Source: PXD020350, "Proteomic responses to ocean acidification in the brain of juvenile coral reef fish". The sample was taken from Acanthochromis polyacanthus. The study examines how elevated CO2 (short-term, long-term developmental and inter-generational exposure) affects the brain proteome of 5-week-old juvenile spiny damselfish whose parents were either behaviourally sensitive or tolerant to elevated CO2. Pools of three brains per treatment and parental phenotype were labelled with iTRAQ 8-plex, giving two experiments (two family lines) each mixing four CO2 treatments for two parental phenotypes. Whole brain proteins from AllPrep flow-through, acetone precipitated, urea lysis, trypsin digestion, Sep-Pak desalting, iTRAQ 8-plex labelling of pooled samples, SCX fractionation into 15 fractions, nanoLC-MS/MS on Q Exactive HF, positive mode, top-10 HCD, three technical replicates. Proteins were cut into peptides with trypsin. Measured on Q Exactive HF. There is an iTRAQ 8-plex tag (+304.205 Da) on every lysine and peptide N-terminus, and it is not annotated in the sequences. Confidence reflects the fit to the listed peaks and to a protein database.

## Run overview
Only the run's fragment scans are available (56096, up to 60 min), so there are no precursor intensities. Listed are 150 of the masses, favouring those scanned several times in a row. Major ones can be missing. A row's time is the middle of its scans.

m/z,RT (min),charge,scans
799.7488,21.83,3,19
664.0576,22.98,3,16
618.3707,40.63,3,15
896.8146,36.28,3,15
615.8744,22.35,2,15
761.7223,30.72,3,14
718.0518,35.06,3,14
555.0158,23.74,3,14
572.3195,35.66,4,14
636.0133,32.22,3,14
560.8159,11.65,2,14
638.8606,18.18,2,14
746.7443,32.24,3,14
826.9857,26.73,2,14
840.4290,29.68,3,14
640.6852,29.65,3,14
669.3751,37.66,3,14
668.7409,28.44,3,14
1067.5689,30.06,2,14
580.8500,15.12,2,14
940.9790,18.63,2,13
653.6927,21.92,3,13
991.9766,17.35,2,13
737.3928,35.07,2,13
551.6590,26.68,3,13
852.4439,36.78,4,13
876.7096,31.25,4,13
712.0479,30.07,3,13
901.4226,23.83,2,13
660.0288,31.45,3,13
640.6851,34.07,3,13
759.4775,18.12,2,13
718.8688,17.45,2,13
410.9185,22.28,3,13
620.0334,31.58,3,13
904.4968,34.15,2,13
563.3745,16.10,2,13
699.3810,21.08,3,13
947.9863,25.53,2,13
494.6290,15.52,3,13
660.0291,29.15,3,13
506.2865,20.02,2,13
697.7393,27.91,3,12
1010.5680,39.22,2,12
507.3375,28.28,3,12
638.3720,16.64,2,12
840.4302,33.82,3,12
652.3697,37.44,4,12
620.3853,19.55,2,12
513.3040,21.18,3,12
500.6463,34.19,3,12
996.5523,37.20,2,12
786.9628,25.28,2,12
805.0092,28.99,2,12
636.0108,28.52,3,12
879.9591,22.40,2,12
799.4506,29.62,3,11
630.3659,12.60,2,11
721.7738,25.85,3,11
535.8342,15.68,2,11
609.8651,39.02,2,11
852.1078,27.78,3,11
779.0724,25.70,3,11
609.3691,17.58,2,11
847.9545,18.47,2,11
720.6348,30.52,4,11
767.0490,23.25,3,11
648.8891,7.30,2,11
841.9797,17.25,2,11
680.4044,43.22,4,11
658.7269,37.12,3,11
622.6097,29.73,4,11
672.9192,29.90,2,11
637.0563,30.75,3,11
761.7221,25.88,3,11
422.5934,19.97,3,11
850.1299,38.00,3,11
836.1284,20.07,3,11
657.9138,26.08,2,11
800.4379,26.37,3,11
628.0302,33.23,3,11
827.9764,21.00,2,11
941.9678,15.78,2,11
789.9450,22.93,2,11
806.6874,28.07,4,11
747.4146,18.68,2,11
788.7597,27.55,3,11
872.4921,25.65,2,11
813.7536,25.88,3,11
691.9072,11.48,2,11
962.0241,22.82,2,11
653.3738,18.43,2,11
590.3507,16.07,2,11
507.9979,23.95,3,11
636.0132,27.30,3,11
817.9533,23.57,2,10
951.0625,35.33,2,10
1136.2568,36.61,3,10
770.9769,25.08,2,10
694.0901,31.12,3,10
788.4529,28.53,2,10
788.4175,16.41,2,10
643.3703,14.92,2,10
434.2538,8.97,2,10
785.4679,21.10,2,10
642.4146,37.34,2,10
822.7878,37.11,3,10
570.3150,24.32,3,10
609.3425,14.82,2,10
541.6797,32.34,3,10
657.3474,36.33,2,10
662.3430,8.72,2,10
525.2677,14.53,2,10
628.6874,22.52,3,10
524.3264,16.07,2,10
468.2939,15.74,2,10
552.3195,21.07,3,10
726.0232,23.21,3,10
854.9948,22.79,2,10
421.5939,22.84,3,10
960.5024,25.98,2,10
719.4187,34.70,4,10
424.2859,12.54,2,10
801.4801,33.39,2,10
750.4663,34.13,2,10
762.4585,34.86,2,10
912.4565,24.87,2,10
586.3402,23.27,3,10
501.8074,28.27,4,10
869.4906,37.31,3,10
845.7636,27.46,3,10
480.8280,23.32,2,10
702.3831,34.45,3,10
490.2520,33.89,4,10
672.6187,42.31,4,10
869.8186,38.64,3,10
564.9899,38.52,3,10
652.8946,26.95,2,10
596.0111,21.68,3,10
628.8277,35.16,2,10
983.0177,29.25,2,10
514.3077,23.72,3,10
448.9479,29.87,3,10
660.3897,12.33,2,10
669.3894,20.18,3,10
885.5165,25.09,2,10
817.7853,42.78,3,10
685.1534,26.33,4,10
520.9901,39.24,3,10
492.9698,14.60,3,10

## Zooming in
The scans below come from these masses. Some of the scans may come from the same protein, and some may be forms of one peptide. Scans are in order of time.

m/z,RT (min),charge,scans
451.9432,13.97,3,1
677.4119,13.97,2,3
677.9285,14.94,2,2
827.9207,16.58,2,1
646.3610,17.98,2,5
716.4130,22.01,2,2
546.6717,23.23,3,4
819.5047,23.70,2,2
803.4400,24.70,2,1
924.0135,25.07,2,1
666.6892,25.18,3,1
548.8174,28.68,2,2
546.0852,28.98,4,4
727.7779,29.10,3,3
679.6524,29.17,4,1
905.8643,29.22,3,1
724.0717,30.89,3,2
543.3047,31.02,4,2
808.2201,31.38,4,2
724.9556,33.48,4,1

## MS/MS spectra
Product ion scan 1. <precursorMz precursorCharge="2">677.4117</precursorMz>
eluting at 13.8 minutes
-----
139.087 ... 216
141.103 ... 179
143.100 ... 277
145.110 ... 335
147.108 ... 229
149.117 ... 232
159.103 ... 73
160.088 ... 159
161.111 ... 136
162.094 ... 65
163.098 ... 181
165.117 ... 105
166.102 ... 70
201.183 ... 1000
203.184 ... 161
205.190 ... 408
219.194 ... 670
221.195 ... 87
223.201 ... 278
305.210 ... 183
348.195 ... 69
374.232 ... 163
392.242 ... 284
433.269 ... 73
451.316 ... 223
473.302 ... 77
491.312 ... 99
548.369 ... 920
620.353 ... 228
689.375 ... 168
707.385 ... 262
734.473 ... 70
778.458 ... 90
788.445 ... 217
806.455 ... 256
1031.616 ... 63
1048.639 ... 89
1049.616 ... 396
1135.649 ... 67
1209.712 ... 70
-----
Peak labels: y1 +K at 451.32, y2 +P at 548.37, y4 +SV at 734.47, b1 +S at 392.24, b2 +V at 491.31, b3 +E at 620.35, b4 +S at 707.39, b5 +V at 806.46, b2-H2O at 473.30, b4-H2O at 689.38, b5-H2O at 788.45, a5 at 778.46, cleaved tag at 305.21
Ranking:
  SVESVPK (prob. 99%)
From: S-(hydroxymethyl)glutathione dehydrogenase (A0A3Q1FHK9)

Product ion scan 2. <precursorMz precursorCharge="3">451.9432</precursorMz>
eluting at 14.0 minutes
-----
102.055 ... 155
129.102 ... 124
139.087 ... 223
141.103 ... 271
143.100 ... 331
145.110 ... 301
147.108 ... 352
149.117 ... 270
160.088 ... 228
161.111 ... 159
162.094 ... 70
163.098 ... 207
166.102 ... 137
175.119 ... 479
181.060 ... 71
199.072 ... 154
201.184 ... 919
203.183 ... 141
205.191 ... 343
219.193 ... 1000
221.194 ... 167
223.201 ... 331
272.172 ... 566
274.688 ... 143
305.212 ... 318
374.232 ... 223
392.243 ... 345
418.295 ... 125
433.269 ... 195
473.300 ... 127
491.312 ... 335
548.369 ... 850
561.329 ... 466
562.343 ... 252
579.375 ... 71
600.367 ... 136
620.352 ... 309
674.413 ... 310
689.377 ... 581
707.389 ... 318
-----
Same neutral mass as scan 1, at another charge and at about the same time. Shared peaks include scan 1's b1, b2, b3, b4 and y2.
Peak labels: y2 +PK at 548.37, y2^2+ at 274.69, b1 +S at 392.24, b2 +V at 491.31, b3 +E at 620.35, b4 +S at 707.39, b2-H2O at 473.30, b4-H2O at 689.38, imm(E) at 102.06, cleaved tag at 305.21
Ranking:
  SVESVPK (prob. 98%)
From: S-(hydroxymethyl)glutathione dehydrogenase (A0A3Q1FHK9)

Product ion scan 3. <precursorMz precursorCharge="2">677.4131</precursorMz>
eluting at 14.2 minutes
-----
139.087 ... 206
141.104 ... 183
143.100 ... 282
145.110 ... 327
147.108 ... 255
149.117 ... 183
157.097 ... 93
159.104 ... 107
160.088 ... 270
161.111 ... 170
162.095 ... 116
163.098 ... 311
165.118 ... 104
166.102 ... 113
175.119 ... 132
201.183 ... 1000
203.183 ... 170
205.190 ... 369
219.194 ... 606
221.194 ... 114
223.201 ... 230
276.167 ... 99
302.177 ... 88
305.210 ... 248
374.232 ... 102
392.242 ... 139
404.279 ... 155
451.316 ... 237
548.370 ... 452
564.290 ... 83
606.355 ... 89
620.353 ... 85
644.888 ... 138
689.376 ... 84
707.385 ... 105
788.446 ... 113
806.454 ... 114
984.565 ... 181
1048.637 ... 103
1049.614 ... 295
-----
The same precursor as scan 1 and at about the same time. The peaks in common include scan 1's b1, b3, b4, b5, y1 and y2.
Peak labels: y1 +K at 451.32, y2 +P at 548.37, b1 +S at 392.24, b3 +VE at 620.35, b4 +S at 707.39, b5 +V at 806.45, b4-H2O at 689.38, b5-H2O at 788.45, cleaved tag at 305.21
Ranking:
  SVESVPK (prob. 99%)
From: S-(hydroxymethyl)glutathione dehydrogenase (A0A3Q1FHK9)

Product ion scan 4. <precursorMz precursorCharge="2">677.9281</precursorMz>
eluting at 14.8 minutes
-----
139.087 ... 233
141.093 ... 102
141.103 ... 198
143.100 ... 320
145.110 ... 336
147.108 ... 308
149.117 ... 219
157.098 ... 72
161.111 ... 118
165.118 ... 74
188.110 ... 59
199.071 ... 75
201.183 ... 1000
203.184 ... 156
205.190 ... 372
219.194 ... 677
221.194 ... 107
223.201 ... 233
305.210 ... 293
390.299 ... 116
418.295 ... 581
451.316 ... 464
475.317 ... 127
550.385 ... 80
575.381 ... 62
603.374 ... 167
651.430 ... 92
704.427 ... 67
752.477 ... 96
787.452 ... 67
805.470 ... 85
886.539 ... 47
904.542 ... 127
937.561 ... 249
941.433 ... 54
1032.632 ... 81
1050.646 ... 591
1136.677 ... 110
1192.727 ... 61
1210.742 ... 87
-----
Peak labels: y1 +K at 451.32, y2 +V at 550.39, y3 +T at 651.43, y4 +T at 752.48, y6 +GQ at 937.56, b1 +L at 418.30, b2 +G at 475.32, b3 +Q at 603.37, b4 +T at 704.43, b5 +T at 805.47, b6 +V at 904.54, b5-H2O at 787.45, a1 at 390.30, a3 at 575.38, cleaved tag at 305.21
Ranking:
  LGQTTVK (prob. 99%)
From: ATP synthase subunit g (A0A3Q1G1A5)

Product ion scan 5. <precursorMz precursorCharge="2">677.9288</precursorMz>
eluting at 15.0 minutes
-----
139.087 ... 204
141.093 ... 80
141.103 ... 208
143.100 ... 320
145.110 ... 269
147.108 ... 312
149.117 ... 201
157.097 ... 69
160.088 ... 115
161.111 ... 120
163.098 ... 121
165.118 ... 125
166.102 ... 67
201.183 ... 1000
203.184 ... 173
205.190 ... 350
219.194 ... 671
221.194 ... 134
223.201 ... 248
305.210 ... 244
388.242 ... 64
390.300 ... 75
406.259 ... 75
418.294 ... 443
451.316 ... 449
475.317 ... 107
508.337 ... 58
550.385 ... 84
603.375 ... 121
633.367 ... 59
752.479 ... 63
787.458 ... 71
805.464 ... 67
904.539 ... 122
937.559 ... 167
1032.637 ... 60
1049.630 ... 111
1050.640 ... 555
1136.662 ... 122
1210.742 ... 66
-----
The same precursor as scan 4 and at about the same time. Shared peaks include that scan's b2, b3, b5, b6, y1, y2, y4 and y6.
Peak labels: y1 +K at 451.32, y2 +V at 550.39, y4 +TT at 752.48, y6 +GQ at 937.56, b1 +L at 418.29, b2 +G at 475.32, b3 +Q at 603.38, b5 +TT at 805.46, b6 +V at 904.54, b5-H2O at 787.46, a1 at 390.30, cleaved tag at 305.21
Ranking:
  LGQTTVK (prob. 99%)
From: ATP synthase subunit g (A0A3Q1G1A5)

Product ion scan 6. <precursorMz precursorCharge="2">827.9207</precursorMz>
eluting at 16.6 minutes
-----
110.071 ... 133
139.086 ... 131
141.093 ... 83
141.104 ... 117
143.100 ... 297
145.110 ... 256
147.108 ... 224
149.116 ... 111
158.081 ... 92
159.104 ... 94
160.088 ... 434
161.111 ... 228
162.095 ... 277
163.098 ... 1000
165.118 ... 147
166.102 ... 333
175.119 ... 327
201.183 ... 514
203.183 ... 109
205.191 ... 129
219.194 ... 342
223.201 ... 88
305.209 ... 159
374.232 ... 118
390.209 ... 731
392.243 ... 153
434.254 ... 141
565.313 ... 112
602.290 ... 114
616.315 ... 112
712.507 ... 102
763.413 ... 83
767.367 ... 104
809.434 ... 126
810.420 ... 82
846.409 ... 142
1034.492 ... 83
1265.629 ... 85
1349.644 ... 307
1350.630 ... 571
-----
Peak labels: y1 +R at 175.12, y4 +AGS at 390.21, y6 +PD at 602.29, y8 +PF at 846.41, y10 +TS at 1034.49, b1 +S at 392.24, b5 at 809.43, b9 at 1265.63
Ranking:
  STQTSPFPDAGSR (prob. 99%)
From: CRK SH3-binding GNRP (A0A3Q1FJD7)

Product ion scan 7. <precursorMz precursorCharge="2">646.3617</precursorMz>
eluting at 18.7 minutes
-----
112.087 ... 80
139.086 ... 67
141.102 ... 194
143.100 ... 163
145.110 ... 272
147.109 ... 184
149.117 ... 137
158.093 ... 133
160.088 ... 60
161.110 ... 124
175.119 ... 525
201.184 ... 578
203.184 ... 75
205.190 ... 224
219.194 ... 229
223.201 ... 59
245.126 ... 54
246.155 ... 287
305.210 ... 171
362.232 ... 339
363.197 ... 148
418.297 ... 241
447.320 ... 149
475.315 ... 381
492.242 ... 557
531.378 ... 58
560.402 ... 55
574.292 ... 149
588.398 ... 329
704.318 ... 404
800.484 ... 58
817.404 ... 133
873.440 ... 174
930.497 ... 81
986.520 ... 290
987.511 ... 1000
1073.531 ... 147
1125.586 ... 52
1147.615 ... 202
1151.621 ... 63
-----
Peak labels: y1 +R at 175.12, y3 +TS at 363.20, y4 +E at 492.24, y6 +PD at 704.32, y7 +L at 817.40, y8 +L at 930.50, b1 +G at 362.23, b2 +L at 475.32, b3 +L at 588.40, b5 +PD at 800.48, y1-NH3 at 158.09, y2-NH3 at 245.13, a2 at 447.32, a3 at 560.40, imm(R-NH3) at 112.09, cleaved tag at 305.21
Ranking:
  GLLPDETSR (prob. 99%)
From: S-(hydroxymethyl)glutathione dehydrogenase (A0A3Q1FHK9)

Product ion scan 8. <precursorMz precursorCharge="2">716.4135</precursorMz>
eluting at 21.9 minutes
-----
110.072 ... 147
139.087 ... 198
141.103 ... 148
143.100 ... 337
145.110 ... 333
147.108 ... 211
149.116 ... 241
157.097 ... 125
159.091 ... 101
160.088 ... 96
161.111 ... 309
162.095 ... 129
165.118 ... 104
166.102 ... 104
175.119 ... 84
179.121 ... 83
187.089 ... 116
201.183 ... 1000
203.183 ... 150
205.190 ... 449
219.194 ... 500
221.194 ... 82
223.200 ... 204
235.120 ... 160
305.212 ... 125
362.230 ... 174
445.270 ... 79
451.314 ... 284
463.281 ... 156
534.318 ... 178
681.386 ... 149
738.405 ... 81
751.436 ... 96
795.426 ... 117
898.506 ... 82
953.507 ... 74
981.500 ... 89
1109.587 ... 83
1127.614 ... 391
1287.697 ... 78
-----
Peak labels: y1 +K at 451.31, y4 +GGW at 751.44, y5 +F at 898.51, b1 +G at 362.23, b2 +T at 463.28, b3 +A at 534.32, b4 +F at 681.39, b5 +G at 738.41, b6 +G at 795.43, b7 +W at 981.50, b2-H2O at 445.27, a7 at 953.51, imm(W) at 159.09, cleaved tag at 305.21
Ranking:
  GTAFGGWK (prob. 99%)
From: S-(hydroxymethyl)glutathione dehydrogenase (A0A3Q1FHK9)

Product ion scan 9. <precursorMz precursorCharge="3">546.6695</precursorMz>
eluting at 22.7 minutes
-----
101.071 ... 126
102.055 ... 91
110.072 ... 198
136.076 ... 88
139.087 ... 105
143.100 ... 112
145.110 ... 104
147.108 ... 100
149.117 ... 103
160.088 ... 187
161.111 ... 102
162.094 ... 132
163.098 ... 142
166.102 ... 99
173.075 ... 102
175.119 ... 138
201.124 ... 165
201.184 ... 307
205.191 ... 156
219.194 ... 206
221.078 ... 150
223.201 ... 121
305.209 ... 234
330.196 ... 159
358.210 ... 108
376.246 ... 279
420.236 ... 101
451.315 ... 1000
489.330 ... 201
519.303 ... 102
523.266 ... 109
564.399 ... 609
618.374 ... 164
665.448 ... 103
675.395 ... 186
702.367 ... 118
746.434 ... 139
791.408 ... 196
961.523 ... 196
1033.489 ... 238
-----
Peak labels: y1 +K at 451.32, y2 +I at 564.40, b1 +A at 376.25, b2 +I at 489.33, b3 +E at 618.37, b4 +G at 675.40, b5 +A at 746.43, b7 +TN at 961.52, imm(E) at 102.06, cleaved tag at 305.21
Ranking:
  AIEGATNIIK (prob. 99%)
From: ATP synthase subunit g (A0A3Q1G1A5)

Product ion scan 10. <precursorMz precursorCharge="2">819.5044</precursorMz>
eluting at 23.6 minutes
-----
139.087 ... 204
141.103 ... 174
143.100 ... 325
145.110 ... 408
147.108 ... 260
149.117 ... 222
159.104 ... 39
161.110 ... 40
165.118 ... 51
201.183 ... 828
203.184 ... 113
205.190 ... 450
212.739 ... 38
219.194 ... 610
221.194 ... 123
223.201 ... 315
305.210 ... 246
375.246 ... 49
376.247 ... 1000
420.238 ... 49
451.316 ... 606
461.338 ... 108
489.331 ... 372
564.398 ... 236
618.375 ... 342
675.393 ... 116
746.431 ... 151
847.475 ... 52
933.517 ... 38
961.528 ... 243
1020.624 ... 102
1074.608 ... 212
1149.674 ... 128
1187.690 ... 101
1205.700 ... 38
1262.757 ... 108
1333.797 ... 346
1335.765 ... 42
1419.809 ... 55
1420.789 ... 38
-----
Same neutral mass as scan 9, at another charge. Shared peaks include that scan's b1, b2, b3, b4, b5, b7, y1 and y2.
Peak labels: y1 +K at 451.32, y2 +I at 564.40, y7 at 1020.62, y8 +E at 1149.67, y9 +I at 1262.76, b1 +A at 376.25, b2 +I at 489.33, b3 +E at 618.38, b4 +G at 675.39, b5 +A at 746.43, b6 +T at 847.48, b7 +N at 961.53, b8 +I at 1074.61, b9 +I at 1187.69, a2 at 461.34, cleaved tag at 305.21
Ranking:
  AIEGATNIIK (prob. 99%)
From: ATP synthase subunit g (A0A3Q1G1A5)

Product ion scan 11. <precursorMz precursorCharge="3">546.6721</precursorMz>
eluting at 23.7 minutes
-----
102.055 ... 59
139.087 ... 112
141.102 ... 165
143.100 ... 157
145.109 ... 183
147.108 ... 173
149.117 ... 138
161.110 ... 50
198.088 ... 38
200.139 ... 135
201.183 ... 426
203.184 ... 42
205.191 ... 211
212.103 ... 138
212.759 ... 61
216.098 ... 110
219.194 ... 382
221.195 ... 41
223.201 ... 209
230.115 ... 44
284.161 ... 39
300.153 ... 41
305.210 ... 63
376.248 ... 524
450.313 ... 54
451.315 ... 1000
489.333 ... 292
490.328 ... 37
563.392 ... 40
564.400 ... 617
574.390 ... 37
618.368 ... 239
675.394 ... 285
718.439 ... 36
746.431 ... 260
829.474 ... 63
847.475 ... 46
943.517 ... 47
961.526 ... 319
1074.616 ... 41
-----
The same neutral mass as scan 10, in a different charge state and at about the same time. The peaks in common include that scan's b3, b4, b5, b6, b7, b8, y1 and y2.
Peak labels: y1 +K at 451.32, y2 +I at 564.40, b1 +A at 376.25, b2 +I at 489.33, b3 +E at 618.37, b4 +G at 675.39, b5 +A at 746.43, b6 +T at 847.48, b7 +N at 961.53, b8 +I at 1074.62, b6-H2O at 829.47, b7-H2O at 943.52, a5 at 718.44, int. TN-H2O at 198.09, int. TN at 216.10, int. IEG at 300.15, imm(E) at 102.06, cleaved tag at 305.21
Ranking:
  AIEGATNIIK (prob. 99%)
From: ATP synthase subunit g (A0A3Q1G1A5)

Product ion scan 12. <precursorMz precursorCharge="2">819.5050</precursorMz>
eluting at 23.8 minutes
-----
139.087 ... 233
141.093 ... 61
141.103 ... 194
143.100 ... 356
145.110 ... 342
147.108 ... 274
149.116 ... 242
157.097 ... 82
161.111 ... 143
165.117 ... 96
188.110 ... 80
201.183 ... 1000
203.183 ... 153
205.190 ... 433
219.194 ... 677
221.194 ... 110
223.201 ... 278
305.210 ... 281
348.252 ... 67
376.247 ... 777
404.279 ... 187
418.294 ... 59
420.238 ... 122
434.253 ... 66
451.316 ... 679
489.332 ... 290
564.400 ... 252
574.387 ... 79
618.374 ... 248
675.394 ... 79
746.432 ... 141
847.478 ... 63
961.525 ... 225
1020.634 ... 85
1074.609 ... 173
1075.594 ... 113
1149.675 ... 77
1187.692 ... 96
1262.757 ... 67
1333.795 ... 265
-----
Same neutral mass as scan 11, in a different charge state and at about the same time. Shared peaks include scan 11's b3, b4, b5, b6, b7, b8, y1 and y2.
Peak labels: y1 +K at 451.32, y2 +I at 564.40, y7 at 1020.63, y8 +E at 1149.68, y9 +I at 1262.76, b1 +A at 376.25, b2 +I at 489.33, b3 +E at 618.37, b4 +G at 675.39, b5 +A at 746.43, b6 +T at 847.48, b7 +N at 961.53, b8 +I at 1074.61, b9 +I at 1187.69, a1 at 348.25, cleaved tag at 305.21
Ranking:
  AIEGATNIIK (prob. 99%)
From: ATP synthase subunit g (A0A3Q1G1A5)

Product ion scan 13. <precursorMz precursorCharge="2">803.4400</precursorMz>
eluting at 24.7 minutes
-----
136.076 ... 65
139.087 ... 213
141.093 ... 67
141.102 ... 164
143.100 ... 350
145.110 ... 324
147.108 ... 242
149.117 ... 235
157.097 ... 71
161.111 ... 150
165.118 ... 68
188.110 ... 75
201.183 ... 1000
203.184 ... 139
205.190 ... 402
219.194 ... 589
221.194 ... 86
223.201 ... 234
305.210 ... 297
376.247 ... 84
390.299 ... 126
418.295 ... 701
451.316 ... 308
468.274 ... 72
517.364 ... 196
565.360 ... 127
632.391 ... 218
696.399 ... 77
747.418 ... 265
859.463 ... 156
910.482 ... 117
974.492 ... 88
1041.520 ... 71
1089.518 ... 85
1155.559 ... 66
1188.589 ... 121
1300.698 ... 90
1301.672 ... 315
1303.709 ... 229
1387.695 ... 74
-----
Peak labels: y1 +K at 451.32, y2 +N at 565.36, y3 +M at 696.40, y4 +Y at 859.46, y5 +D at 974.49, y6 +D at 1089.52, y7 +V at 1188.59, b1 +L at 418.30, b2 +V at 517.36, b3 +D at 632.39, b4 +D at 747.42, b5 +Y at 910.48, b6 +M at 1041.52, b7 +N at 1155.56, a1 at 390.30, imm(Y) at 136.08, cleaved tag at 305.21
Ranking:
  LVDDYMNK (prob. 99%)
From: S-(hydroxymethyl)glutathione dehydrogenase (A0A3Q1FHK9)

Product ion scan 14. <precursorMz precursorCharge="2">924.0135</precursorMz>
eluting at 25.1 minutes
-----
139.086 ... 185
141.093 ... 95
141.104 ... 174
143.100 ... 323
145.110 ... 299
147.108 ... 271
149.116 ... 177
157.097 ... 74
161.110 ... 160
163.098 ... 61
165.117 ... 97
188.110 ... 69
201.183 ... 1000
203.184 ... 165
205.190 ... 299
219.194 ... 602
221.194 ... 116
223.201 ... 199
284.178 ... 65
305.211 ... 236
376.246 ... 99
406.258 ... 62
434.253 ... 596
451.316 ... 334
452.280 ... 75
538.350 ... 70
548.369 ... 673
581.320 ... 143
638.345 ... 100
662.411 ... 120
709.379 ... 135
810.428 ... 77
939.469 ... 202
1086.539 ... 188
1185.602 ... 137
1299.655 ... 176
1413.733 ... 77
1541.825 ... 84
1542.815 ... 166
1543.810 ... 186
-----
Peak labels: y1 +K at 451.32, y2 +P at 548.37, y3 +N at 662.41, b1 +E at 434.25, b2 +F at 581.32, b3 +G at 638.35, b4 +A at 709.38, b5 +T at 810.43, b6 +E at 939.47, b7 +F at 1086.54, b8 +V at 1185.60, b9 +N at 1299.66, a1 at 406.26, cleaved tag at 305.21
Ranking:
  EFGATEFVNPK (prob. 99%)
From: S-(hydroxymethyl)glutathione dehydrogenase (A0A3Q1FHK9)

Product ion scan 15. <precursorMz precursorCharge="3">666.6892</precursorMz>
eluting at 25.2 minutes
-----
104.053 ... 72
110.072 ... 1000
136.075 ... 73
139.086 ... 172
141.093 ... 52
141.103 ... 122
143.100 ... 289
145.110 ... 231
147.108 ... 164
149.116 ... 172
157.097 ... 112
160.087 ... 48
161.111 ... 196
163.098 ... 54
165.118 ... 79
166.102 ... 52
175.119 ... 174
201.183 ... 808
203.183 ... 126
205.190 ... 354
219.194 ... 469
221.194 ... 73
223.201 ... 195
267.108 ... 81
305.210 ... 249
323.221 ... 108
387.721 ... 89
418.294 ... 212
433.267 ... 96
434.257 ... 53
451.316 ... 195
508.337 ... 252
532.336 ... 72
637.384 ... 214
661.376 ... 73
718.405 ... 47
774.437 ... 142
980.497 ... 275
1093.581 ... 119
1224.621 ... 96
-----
Peak labels: y1 +K at 451.32, y2 +G at 508.34, y3 +E at 637.38, y4 +H at 774.44, y4^2+ at 387.72, b1 +I at 418.29, b2 +N at 532.34, b3 +E at 661.38, b4 +G at 718.41, b6 +FD at 980.50, b7 +L at 1093.58, b8 +M at 1224.62, imm(M) at 104.05, imm(H) at 110.07, cleaved tag at 305.21
Ranking:
  INEGFDLMHEGK (prob. 99%)
From: S-(hydroxymethyl)glutathione dehydrogenase (A0A3Q1FHK9)

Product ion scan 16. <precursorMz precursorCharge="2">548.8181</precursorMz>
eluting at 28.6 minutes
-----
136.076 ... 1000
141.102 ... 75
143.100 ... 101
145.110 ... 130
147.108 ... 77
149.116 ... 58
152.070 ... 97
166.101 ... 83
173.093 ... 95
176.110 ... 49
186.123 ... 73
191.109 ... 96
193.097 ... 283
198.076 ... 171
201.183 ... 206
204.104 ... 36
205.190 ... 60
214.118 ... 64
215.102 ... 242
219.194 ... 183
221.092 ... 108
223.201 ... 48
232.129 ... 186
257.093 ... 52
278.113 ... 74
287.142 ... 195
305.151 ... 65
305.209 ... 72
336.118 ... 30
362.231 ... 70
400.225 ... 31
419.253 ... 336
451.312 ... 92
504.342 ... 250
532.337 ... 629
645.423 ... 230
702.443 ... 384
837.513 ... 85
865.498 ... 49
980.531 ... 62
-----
Peak labels: y2 +NV at 232.13, b1 +G at 362.23, b2 +G at 419.25, b3 +I at 532.34, b4 +I at 645.42, b5 +G at 702.44, b6 +Y at 865.50, y2-H2O at 214.12, y2-NH3 at 215.10, a3 at 504.34, a6 at 837.51, int. GY-CO at 193.10, int. GY at 221.09, int. YN at 278.11, imm(Y) at 136.08, cleaved tag at 305.21
Ranking:
  GGIIGYNV (prob. 99%)
From: ATP synthase subunit g (A0A3Q1G1A5)

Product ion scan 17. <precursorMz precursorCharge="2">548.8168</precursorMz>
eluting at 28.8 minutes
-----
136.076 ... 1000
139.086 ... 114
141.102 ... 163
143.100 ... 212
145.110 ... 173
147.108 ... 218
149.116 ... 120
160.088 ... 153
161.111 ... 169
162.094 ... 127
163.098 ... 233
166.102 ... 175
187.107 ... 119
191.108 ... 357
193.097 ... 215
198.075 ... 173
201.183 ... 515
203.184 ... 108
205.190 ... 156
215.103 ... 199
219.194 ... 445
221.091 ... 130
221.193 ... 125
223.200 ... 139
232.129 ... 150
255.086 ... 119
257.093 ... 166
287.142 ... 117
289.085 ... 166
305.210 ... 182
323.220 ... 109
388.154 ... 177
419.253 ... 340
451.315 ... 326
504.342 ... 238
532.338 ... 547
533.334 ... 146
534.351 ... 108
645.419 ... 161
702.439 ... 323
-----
Same precursor as scan 16 and at about the same time. The peaks in common include scan 16's b2, b3, b4, b5 and y2.
Peak labels: y2 +NV at 232.13, b2 +GG at 419.25, b3 +I at 532.34, b4 +I at 645.42, b5 +G at 702.44, y2-NH3 at 215.10, a3 at 504.34, imm(Y) at 136.08, cleaved tag at 305.21
Ranking:
  GGIIGYNV (prob. 99%)
From: ATP synthase subunit g (A0A3Q1G1A5)

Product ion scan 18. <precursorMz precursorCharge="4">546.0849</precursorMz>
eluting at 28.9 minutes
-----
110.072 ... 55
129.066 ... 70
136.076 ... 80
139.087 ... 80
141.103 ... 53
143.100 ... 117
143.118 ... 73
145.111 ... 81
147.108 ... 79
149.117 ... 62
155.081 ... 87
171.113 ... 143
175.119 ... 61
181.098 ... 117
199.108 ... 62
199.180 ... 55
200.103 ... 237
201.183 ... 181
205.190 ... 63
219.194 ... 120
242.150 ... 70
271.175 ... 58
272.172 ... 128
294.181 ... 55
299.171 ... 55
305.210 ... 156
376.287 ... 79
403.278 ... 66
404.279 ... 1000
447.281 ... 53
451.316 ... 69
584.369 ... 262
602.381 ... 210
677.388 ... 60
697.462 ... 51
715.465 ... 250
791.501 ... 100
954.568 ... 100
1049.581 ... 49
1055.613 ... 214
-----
Peak labels: y1 +R at 175.12, y2 +P at 272.17, y4 +SK at 791.50, y5 +Y at 954.57, y6 +T at 1055.61, y10^2+ at 677.39, b1 +V at 404.28, b3 +PT at 602.38, b4 +L at 715.47, b3-H2O at 584.37, b4-H2O at 697.46, a1 at 376.29, int. GA at 129.07, int. IG-CO at 143.12, int. IG at 171.11, int. PT-H2O at 181.10, int. PT at 199.11, int. GAA at 200.10, int. IGA at 242.15, int. GAAV at 299.17, imm(Y) at 136.08, cleaved tag at 305.21
Ranking:
  VPTLIGAAVTYSKPR (prob. 99%)
From: ATP synthase subunit g (A0A3Q1G1A5)

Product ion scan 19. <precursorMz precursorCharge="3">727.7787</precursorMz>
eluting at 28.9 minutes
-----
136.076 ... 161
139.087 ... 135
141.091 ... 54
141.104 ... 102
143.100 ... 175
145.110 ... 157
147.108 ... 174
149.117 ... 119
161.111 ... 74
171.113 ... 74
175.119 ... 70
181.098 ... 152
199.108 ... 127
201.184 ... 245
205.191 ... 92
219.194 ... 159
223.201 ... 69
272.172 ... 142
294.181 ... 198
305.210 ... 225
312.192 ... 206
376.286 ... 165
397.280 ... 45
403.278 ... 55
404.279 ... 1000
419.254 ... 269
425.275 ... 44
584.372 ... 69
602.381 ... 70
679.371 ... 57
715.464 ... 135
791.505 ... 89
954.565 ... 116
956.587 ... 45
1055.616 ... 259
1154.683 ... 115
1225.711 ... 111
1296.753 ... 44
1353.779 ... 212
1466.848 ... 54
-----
The same neutral mass as scan 18, in a different charge state and at about the same time. The peaks in common include scan 18's b1, b3, b4, y1, y2, y4, y5 and y6.
Peak labels: y1 +R at 175.12, y2 +P at 272.17, y4 +SK at 791.51, y5 +Y at 954.57, y6 +T at 1055.62, y7 +V at 1154.68, y8 +A at 1225.71, y9 +A at 1296.75, y10 +G at 1353.78, y11 +I at 1466.85, b1 +V at 404.28, b3 +PT at 602.38, b4 +L at 715.46, b3-H2O at 584.37, a1 at 376.29, int. IG at 171.11, int. PT-H2O at 181.10, int. PT at 199.11, int. PTL-H2O at 294.18, int. PTL at 312.19, int. PTLI at 425.28, imm(Y) at 136.08, cleaved tag at 305.21
Ranking:
  VPTLIGAAVTYSKPR (prob. 99%)
From: ATP synthase subunit g (A0A3Q1G1A5)

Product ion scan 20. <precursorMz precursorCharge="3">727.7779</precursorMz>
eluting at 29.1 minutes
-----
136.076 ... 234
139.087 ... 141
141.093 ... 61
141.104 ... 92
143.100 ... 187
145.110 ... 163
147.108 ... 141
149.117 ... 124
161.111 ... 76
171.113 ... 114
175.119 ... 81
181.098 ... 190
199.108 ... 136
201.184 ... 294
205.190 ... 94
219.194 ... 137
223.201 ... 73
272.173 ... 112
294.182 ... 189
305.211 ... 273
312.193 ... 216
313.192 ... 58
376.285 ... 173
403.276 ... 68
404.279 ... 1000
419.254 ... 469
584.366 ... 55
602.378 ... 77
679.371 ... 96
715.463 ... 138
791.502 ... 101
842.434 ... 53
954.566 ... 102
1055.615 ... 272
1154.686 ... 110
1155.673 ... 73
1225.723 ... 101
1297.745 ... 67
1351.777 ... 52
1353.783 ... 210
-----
The same neutral mass as scan 18, at another charge and at about the same time. Recurring here: scan 18's b1, b3, b4, y1, y2, y4, y5 and y6.
Peak labels: y1 +R at 175.12, y2 +P at 272.17, y4 +SK at 791.50, y5 +Y at 954.57, y6 +T at 1055.62, y7 +V at 1154.69, y8 +A at 1225.72, y10 +GA at 1353.78, b1 +V at 404.28, b3 +PT at 602.38, b4 +L at 715.46, b3-H2O at 584.37, a1 at 376.29, int. IG at 171.11, int. PT-H2O at 181.10, int. PT at 199.11, int. PTL-H2O at 294.18, int. PTL at 312.19, imm(Y) at 136.08, cleaved tag at 305.21
Ranking:
  VPTLIGAAVTYSKPR (prob. 99%)
From: ATP synthase subunit g (A0A3Q1G1A5)

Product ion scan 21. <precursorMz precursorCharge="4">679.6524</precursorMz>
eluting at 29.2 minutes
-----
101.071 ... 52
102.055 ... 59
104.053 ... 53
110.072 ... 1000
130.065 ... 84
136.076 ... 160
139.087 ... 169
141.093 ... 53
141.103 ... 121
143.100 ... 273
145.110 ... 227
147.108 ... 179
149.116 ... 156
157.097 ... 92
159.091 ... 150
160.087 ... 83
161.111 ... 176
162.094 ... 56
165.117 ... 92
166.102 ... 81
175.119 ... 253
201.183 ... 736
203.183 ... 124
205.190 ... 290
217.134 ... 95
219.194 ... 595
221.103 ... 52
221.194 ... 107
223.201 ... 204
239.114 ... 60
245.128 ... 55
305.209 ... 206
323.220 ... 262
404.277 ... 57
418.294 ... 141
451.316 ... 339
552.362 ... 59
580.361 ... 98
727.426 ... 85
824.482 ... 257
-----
Peak labels: y1 +K at 451.32, y2 +E at 580.36, y3 +F at 727.43, y4 +P at 824.48, b1 +L at 418.29, imm(E) at 102.06, imm(H) at 110.07, cleaved tag at 305.21
Ranking:
  LKVDEFVTHTLPFEK (prob. 90%)
From: S-(hydroxymethyl)glutathione dehydrogenase (A0A3Q1FHK9)

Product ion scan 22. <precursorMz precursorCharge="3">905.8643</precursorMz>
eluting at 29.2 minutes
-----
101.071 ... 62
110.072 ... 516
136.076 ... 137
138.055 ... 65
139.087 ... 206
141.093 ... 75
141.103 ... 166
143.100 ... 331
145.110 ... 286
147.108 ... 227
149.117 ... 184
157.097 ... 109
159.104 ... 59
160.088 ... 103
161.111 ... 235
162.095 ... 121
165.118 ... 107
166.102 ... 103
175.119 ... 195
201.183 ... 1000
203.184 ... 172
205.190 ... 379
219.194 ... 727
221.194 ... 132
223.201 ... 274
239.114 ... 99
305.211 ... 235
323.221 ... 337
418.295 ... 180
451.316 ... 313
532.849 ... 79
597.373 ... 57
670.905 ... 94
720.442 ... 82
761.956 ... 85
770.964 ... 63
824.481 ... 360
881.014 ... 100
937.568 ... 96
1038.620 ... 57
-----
The same neutral mass as scan 21, at another charge and at about the same time. The peaks in common include scan 21's b1, y1 and y4.
Peak labels: y1 +K at 451.32, y4 +PFE at 824.48, y5 +L at 937.57, y6 +T at 1038.62, b1 +L at 418.30, b4^2+ +KVD at 532.85, b5^2+ +E at 597.37, b6^2+ +F at 670.91, b7^2+ +V at 720.44, b8^2+ +T at 770.96, b8-H2O^2+ at 761.96, b10-H2O^2+ at 881.01, imm(H) at 110.07, cleaved tag at 305.21
Ranking:
  LKVDEFVTHTLPFEK (prob. 99%)
From: S-(hydroxymethyl)glutathione dehydrogenase (A0A3Q1FHK9)

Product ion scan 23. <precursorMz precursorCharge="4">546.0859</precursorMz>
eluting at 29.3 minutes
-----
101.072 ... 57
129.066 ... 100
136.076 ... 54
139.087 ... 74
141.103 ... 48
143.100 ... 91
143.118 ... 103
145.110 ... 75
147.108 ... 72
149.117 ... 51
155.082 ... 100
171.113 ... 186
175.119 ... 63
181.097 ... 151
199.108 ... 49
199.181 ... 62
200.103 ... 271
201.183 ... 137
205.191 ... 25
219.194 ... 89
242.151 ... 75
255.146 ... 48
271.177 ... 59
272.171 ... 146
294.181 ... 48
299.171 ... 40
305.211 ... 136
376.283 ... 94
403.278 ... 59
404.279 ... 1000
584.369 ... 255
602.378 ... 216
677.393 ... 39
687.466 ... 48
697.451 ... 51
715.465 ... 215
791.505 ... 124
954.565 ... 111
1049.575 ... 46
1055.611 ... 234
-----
Same neutral mass as scan 19, at another charge and at about the same time. Recurring here: scan 19's b1, b3, b4, y1, y2, y4, y5 and y6.
Peak labels: y1 +R at 175.12, y2 +P at 272.17, y4 +SK at 791.51, y5 +Y at 954.57, y6 +T at 1055.61, y10^2+ at 677.39, b1 +V at 404.28, b3 +PT at 602.38, b4 +L at 715.47, y2-NH3 at 255.15, b3-H2O at 584.37, b4-H2O at 697.45, a1 at 376.28, a4 at 687.47, int. GA-CO at 101.07, int. GA at 129.07, int. IG-CO at 143.12, int. IG at 171.11, int. PT-H2O at 181.10, int. PT at 199.11, int. GAA at 200.10, int. IGA at 242.15, int. GAAV at 299.17, imm(Y) at 136.08, cleaved tag at 305.21
Ranking:
  VPTLIGAAVTYSKPR (prob. 99%)
From: ATP synthase subunit g (A0A3Q1G1A5)

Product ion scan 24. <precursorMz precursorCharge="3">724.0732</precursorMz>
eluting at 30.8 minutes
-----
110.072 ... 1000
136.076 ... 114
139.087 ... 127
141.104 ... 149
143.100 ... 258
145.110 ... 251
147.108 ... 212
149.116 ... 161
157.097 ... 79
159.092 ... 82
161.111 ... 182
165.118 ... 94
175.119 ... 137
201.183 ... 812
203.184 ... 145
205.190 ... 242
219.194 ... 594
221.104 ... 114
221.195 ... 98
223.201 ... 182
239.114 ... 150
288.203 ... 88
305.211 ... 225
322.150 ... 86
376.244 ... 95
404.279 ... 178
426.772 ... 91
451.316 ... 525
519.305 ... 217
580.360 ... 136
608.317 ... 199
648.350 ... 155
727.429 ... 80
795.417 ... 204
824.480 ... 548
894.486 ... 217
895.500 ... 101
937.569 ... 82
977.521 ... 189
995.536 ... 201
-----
Against scan 22, the neutral mass is about 545.37 Da lighter. Shared peaks include scan 22's y1, y4 and y5.
Peak labels: y1 +K at 451.32, y2 +E at 580.36, y3 +F at 727.43, y4 +P at 824.48, y5 +L at 937.57, b1 +V at 404.28, b2 +D at 519.31, b3 +E at 648.35, b4 +F at 795.42, b5 +V at 894.49, b6 +T at 995.54, b6-H2O at 977.52, b8-H2O^2+ at 608.32, int. TH-H2O at 221.10, int. TH at 239.11, imm(H) at 110.07, cleaved tag at 305.21
Ranking:
  VDEFVTHTLPFEK (prob. 99%)
From: S-(hydroxymethyl)glutathione dehydrogenase (A0A3Q1FHK9)

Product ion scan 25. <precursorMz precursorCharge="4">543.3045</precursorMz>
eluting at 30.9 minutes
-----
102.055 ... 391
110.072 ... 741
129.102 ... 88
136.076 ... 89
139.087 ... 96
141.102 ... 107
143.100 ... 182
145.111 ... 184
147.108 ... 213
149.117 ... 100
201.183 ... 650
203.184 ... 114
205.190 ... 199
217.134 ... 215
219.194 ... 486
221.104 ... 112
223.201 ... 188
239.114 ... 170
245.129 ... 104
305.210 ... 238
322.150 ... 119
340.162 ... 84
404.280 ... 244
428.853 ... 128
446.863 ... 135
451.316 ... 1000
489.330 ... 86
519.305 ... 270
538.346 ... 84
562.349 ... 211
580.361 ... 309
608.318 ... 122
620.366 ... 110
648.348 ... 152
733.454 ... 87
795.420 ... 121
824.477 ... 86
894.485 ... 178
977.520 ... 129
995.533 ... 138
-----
Same neutral mass as scan 24, at another charge and at about the same time. Shared peaks include that scan's b2, b3, b4, b5, b6, y1, y2 and y4.
Peak labels: y1 +K at 451.32, y2 +E at 580.36, y4 +PF at 824.48, b1 +V at 404.28, b2 +D at 519.31, b3 +E at 648.35, b4 +F at 795.42, b5 +V at 894.49, b6 +T at 995.53, y2-H2O at 562.35, b6-H2O at 977.52, b8-H2O^2+ at 608.32, int. PF-CO at 217.13, int. TH-H2O at 221.10, int. TH at 239.11, int. PF at 245.13, int. THT-H2O at 322.15, int. THT at 340.16, imm(E) at 102.06, imm(H) at 110.07, cleaved tag at 305.21
Ranking:
  VDEFVTHTLPFEK (prob. 99%)
From: S-(hydroxymethyl)glutathione dehydrogenase (A0A3Q1FHK9)

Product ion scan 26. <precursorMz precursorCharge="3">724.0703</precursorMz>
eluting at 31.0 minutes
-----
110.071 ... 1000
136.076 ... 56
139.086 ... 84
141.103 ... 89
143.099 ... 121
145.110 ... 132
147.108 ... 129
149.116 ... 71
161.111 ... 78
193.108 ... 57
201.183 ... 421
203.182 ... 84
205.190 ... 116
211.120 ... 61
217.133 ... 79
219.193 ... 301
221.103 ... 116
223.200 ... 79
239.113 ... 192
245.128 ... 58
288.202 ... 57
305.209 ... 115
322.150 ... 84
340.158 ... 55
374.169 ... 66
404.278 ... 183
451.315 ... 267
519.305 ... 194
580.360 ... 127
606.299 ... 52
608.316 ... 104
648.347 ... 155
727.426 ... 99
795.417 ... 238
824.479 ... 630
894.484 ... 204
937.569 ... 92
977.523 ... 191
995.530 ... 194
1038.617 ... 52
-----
The same neutral mass as scan 25, in a different charge state and at about the same time. Recurring here: that scan's b2, b3, b4, b5, b6, y1, y2 and y4.
Peak labels: y1 +K at 451.32, y2 +E at 580.36, y3 +F at 727.43, y4 +P at 824.48, y5 +L at 937.57, y6 +T at 1038.62, b1 +V at 404.28, b2 +D at 519.31, b3 +E at 648.35, b4 +F at 795.42, b5 +V at 894.48, b6 +T at 995.53, b6-H2O at 977.52, b8-H2O^2+ at 608.32, int. TH-CO at 211.12, int. PF-CO at 217.13, int. TH-H2O at 221.10, int. TH at 239.11, int. PF at 245.13, int. THT-H2O at 322.15, int. THT at 340.16, int. PFE at 374.17, imm(H) at 110.07, cleaved tag at 305.21
Ranking:
  VDEFVTHTLPFEK (prob. 99%)
From: S-(hydroxymethyl)glutathione dehydrogenase (A0A3Q1FHK9)

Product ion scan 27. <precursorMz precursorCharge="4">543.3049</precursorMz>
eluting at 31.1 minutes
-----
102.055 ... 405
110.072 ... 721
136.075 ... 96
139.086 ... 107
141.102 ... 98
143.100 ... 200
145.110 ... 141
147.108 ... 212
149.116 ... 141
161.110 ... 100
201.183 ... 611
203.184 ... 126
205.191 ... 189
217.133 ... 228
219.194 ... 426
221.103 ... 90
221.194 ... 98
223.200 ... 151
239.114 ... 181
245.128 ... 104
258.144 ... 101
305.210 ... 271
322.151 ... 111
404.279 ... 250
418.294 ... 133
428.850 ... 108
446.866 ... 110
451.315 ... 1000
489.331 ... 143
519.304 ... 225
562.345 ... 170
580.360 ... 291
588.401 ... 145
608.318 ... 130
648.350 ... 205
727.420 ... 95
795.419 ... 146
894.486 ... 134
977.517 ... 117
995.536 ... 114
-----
The same neutral mass as scan 26, in a different charge state and at about the same time. The peaks in common include scan 26's b2, b3, b4, b5, b6, y1, y2 and y3.
Peak labels: y1 +K at 451.32, y2 +E at 580.36, y3 +F at 727.42, b1 +V at 404.28, b2 +D at 519.30, b3 +E at 648.35, b4 +F at 795.42, b5 +V at 894.49, b6 +T at 995.54, y2-H2O at 562.35, b6-H2O at 977.52, b8-H2O^2+ at 608.32, int. PF-CO at 217.13, int. TH-H2O at 221.10, int. TH at 239.11, int. PF at 245.13, imm(E) at 102.06, imm(H) at 110.07, cleaved tag at 305.21
Ranking:
  VDEFVTHTLPFEK (prob. 99%)
From: S-(hydroxymethyl)glutathione dehydrogenase (A0A3Q1FHK9)

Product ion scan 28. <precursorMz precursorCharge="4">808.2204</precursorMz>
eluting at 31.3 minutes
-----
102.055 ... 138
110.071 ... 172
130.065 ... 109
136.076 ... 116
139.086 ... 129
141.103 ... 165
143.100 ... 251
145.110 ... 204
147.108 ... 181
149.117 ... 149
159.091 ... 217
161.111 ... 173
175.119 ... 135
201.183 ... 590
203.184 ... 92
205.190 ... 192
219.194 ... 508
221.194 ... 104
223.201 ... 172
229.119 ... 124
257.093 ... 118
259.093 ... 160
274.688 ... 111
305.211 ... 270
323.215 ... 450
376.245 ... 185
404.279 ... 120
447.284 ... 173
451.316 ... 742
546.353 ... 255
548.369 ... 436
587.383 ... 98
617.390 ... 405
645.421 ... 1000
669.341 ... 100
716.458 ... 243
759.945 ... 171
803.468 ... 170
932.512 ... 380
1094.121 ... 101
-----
Peak labels: y1 +K at 451.32, y2 +P at 548.37, y2^2+ at 274.69, y3 +P at 645.42, y3^2+ at 323.22, y4 +A at 716.46, b1 +A at 376.25, b2 +A at 447.28, b3 +V at 546.35, b4 +A at 617.39, b5 +W at 803.47, b6 +E at 932.51, b9^2+ +PGK at 759.95, b15^2+ at 1094.12, int. EV at 229.12, int. EE at 259.09, int. PGK at 587.38, int. PLSIEE at 669.34, imm(E) at 102.06, imm(W) at 159.09, cleaved tag at 305.21
Ranking:
  AAVAWEPGKPLSIEEVEVAPPK (prob. 99%)
From: S-(hydroxymethyl)glutathione dehydrogenase (A0A3Q1FHK9)

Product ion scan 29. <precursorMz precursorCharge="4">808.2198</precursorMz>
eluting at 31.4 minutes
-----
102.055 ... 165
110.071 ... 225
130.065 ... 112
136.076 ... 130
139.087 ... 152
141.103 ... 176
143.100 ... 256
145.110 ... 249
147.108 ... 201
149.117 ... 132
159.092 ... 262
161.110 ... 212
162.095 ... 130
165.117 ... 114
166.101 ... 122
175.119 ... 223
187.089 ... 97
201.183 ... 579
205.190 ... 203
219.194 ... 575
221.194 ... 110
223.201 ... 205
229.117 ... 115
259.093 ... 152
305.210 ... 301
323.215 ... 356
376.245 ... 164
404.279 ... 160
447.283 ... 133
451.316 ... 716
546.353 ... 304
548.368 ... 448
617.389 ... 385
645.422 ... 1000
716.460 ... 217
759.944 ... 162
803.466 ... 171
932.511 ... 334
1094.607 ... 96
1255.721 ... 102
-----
The same precursor as scan 28 and at about the same time. The peaks in common include that scan's b5, b6, b9^2+, y1, y2, y3, y3^2+ and y4.
Peak labels: y1 +K at 451.32, y2 +P at 548.37, y3 +P at 645.42, y3^2+ at 323.22, y4 +A at 716.46, b1 +A at 376.25, b2 +A at 447.28, b3 +V at 546.35, b4 +A at 617.39, b5 +W at 803.47, b6 +E at 932.51, b9^2+ +PGK at 759.94, int. EV at 229.12, int. EE at 259.09, imm(E) at 102.06, imm(W) at 159.09, cleaved tag at 305.21
Ranking:
  AAVAWEPGKPLSIEEVEVAPPK (prob. 99%)
From: S-(hydroxymethyl)glutathione dehydrogenase (A0A3Q1FHK9)

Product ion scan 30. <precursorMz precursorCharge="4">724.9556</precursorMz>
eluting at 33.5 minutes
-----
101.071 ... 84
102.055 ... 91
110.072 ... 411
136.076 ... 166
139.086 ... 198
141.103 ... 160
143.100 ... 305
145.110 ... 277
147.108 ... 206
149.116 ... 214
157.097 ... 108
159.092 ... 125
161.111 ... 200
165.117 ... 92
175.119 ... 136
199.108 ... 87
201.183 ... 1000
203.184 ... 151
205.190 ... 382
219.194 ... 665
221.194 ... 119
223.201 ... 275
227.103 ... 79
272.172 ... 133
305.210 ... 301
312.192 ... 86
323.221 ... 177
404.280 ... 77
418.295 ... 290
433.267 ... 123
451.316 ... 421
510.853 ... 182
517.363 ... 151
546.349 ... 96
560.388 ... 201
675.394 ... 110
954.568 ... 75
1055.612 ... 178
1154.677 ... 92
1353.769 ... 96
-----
Compared with scan 23, the neutral mass is about 715.48 Da heavier. Shared peaks include that scan's y1, y2, y5 and y6.
Peak labels: y1 +R at 175.12, y2 +P at 272.17, y5 +YSK at 954.57, y6 +T at 1055.61, y7 +V at 1154.68, y10 +GAA at 1353.77, b1 +L at 418.30, b2 +V at 517.36, b4^2+ +AK at 510.85, b5^2+ +V at 560.39, int. PTL at 312.19, imm(Y) at 136.08, cleaved tag at 305.21
Ranking:
  LVAKVPTLIGAAVTYSKPR (prob. 99%)
From: ATP synthase subunit g (A0A3Q1G1A5)

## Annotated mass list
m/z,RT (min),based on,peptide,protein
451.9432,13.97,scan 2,SVESVPK,S-(hydroxymethyl)glutathione dehydrogenase (A0A3Q1FHK9)
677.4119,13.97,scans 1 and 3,SVESVPK,S-(hydroxymethyl)glutathione dehydrogenase (A0A3Q1FHK9)
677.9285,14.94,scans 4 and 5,LGQTTVK,ATP synthase subunit g (A0A3Q1G1A5)
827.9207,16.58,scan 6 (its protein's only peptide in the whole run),STQTSPFPDAGSR,CRK SH3-binding GNRP (A0A3Q1FJD7) (rests on one peptide)
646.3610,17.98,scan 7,GLLPDETSR,S-(hydroxymethyl)glutathione dehydrogenase (A0A3Q1FHK9)
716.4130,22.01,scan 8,GTAFGGWK,S-(hydroxymethyl)glutathione dehydrogenase (A0A3Q1FHK9)
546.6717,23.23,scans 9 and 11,AIEGATNIIK,ATP synthase subunit g (A0A3Q1G1A5)
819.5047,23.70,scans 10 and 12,AIEGATNIIK,ATP synthase subunit g (A0A3Q1G1A5)
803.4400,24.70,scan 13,LVDDYMNK,S-(hydroxymethyl)glutathione dehydrogenase (A0A3Q1FHK9)
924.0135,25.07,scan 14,EFGATEFVNPK,S-(hydroxymethyl)glutathione dehydrogenase (A0A3Q1FHK9)
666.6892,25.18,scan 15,INEGFDLMHEGK,S-(hydroxymethyl)glutathione dehydrogenase (A0A3Q1FHK9)
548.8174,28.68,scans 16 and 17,GGIIGYNV,ATP synthase subunit g (A0A3Q1G1A5)
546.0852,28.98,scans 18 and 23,VPTLIGAAVTYSKPR,ATP synthase subunit g (A0A3Q1G1A5)
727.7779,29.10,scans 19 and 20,VPTLIGAAVTYSKPR,ATP synthase subunit g (A0A3Q1G1A5)
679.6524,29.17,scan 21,LKVDEFVTHTLPFEK,S-(hydroxymethyl)glutathione dehydrogenase (A0A3Q1FHK9)
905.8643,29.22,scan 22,LKVDEFVTHTLPFEK,S-(hydroxymethyl)glutathione dehydrogenase (A0A3Q1FHK9)
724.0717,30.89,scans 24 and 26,VDEFVTHTLPFEK,S-(hydroxymethyl)glutathione dehydrogenase (A0A3Q1FHK9)
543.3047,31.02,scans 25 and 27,VDEFVTHTLPFEK,S-(hydroxymethyl)glutathione dehydrogenase (A0A3Q1FHK9)
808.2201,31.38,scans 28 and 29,AAVAWEPGKPLSIEEVEVAPPK,S-(hydroxymethyl)glutathione dehydrogenase (A0A3Q1FHK9)
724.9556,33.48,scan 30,LVAKVPTLIGAAVTYSKPR,ATP synthase subunit g (A0A3Q1G1A5)

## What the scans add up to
- Scans 1, 2, 3, 7, 8, 13, 14, 15, 21, 22, 24, 25, 26, 27, 28 and 29: 9 peptides of S-(hydroxymethyl)glutathione dehydrogenase (A0A3Q1FHK9). These scans cover residues 12-33, 123-131, 236-246, 318-340 and 342-368 of its 376 residues.
- Scans 4, 5, 9, 10, 11, 12, 16, 17, 18, 19, 20, 23 and 30: 5 peptides of ATP synthase subunit g (A0A3Q1G1A5). These scans cover residues 8-26, 49-58, 65-71 and 96-103 of its 103 residues.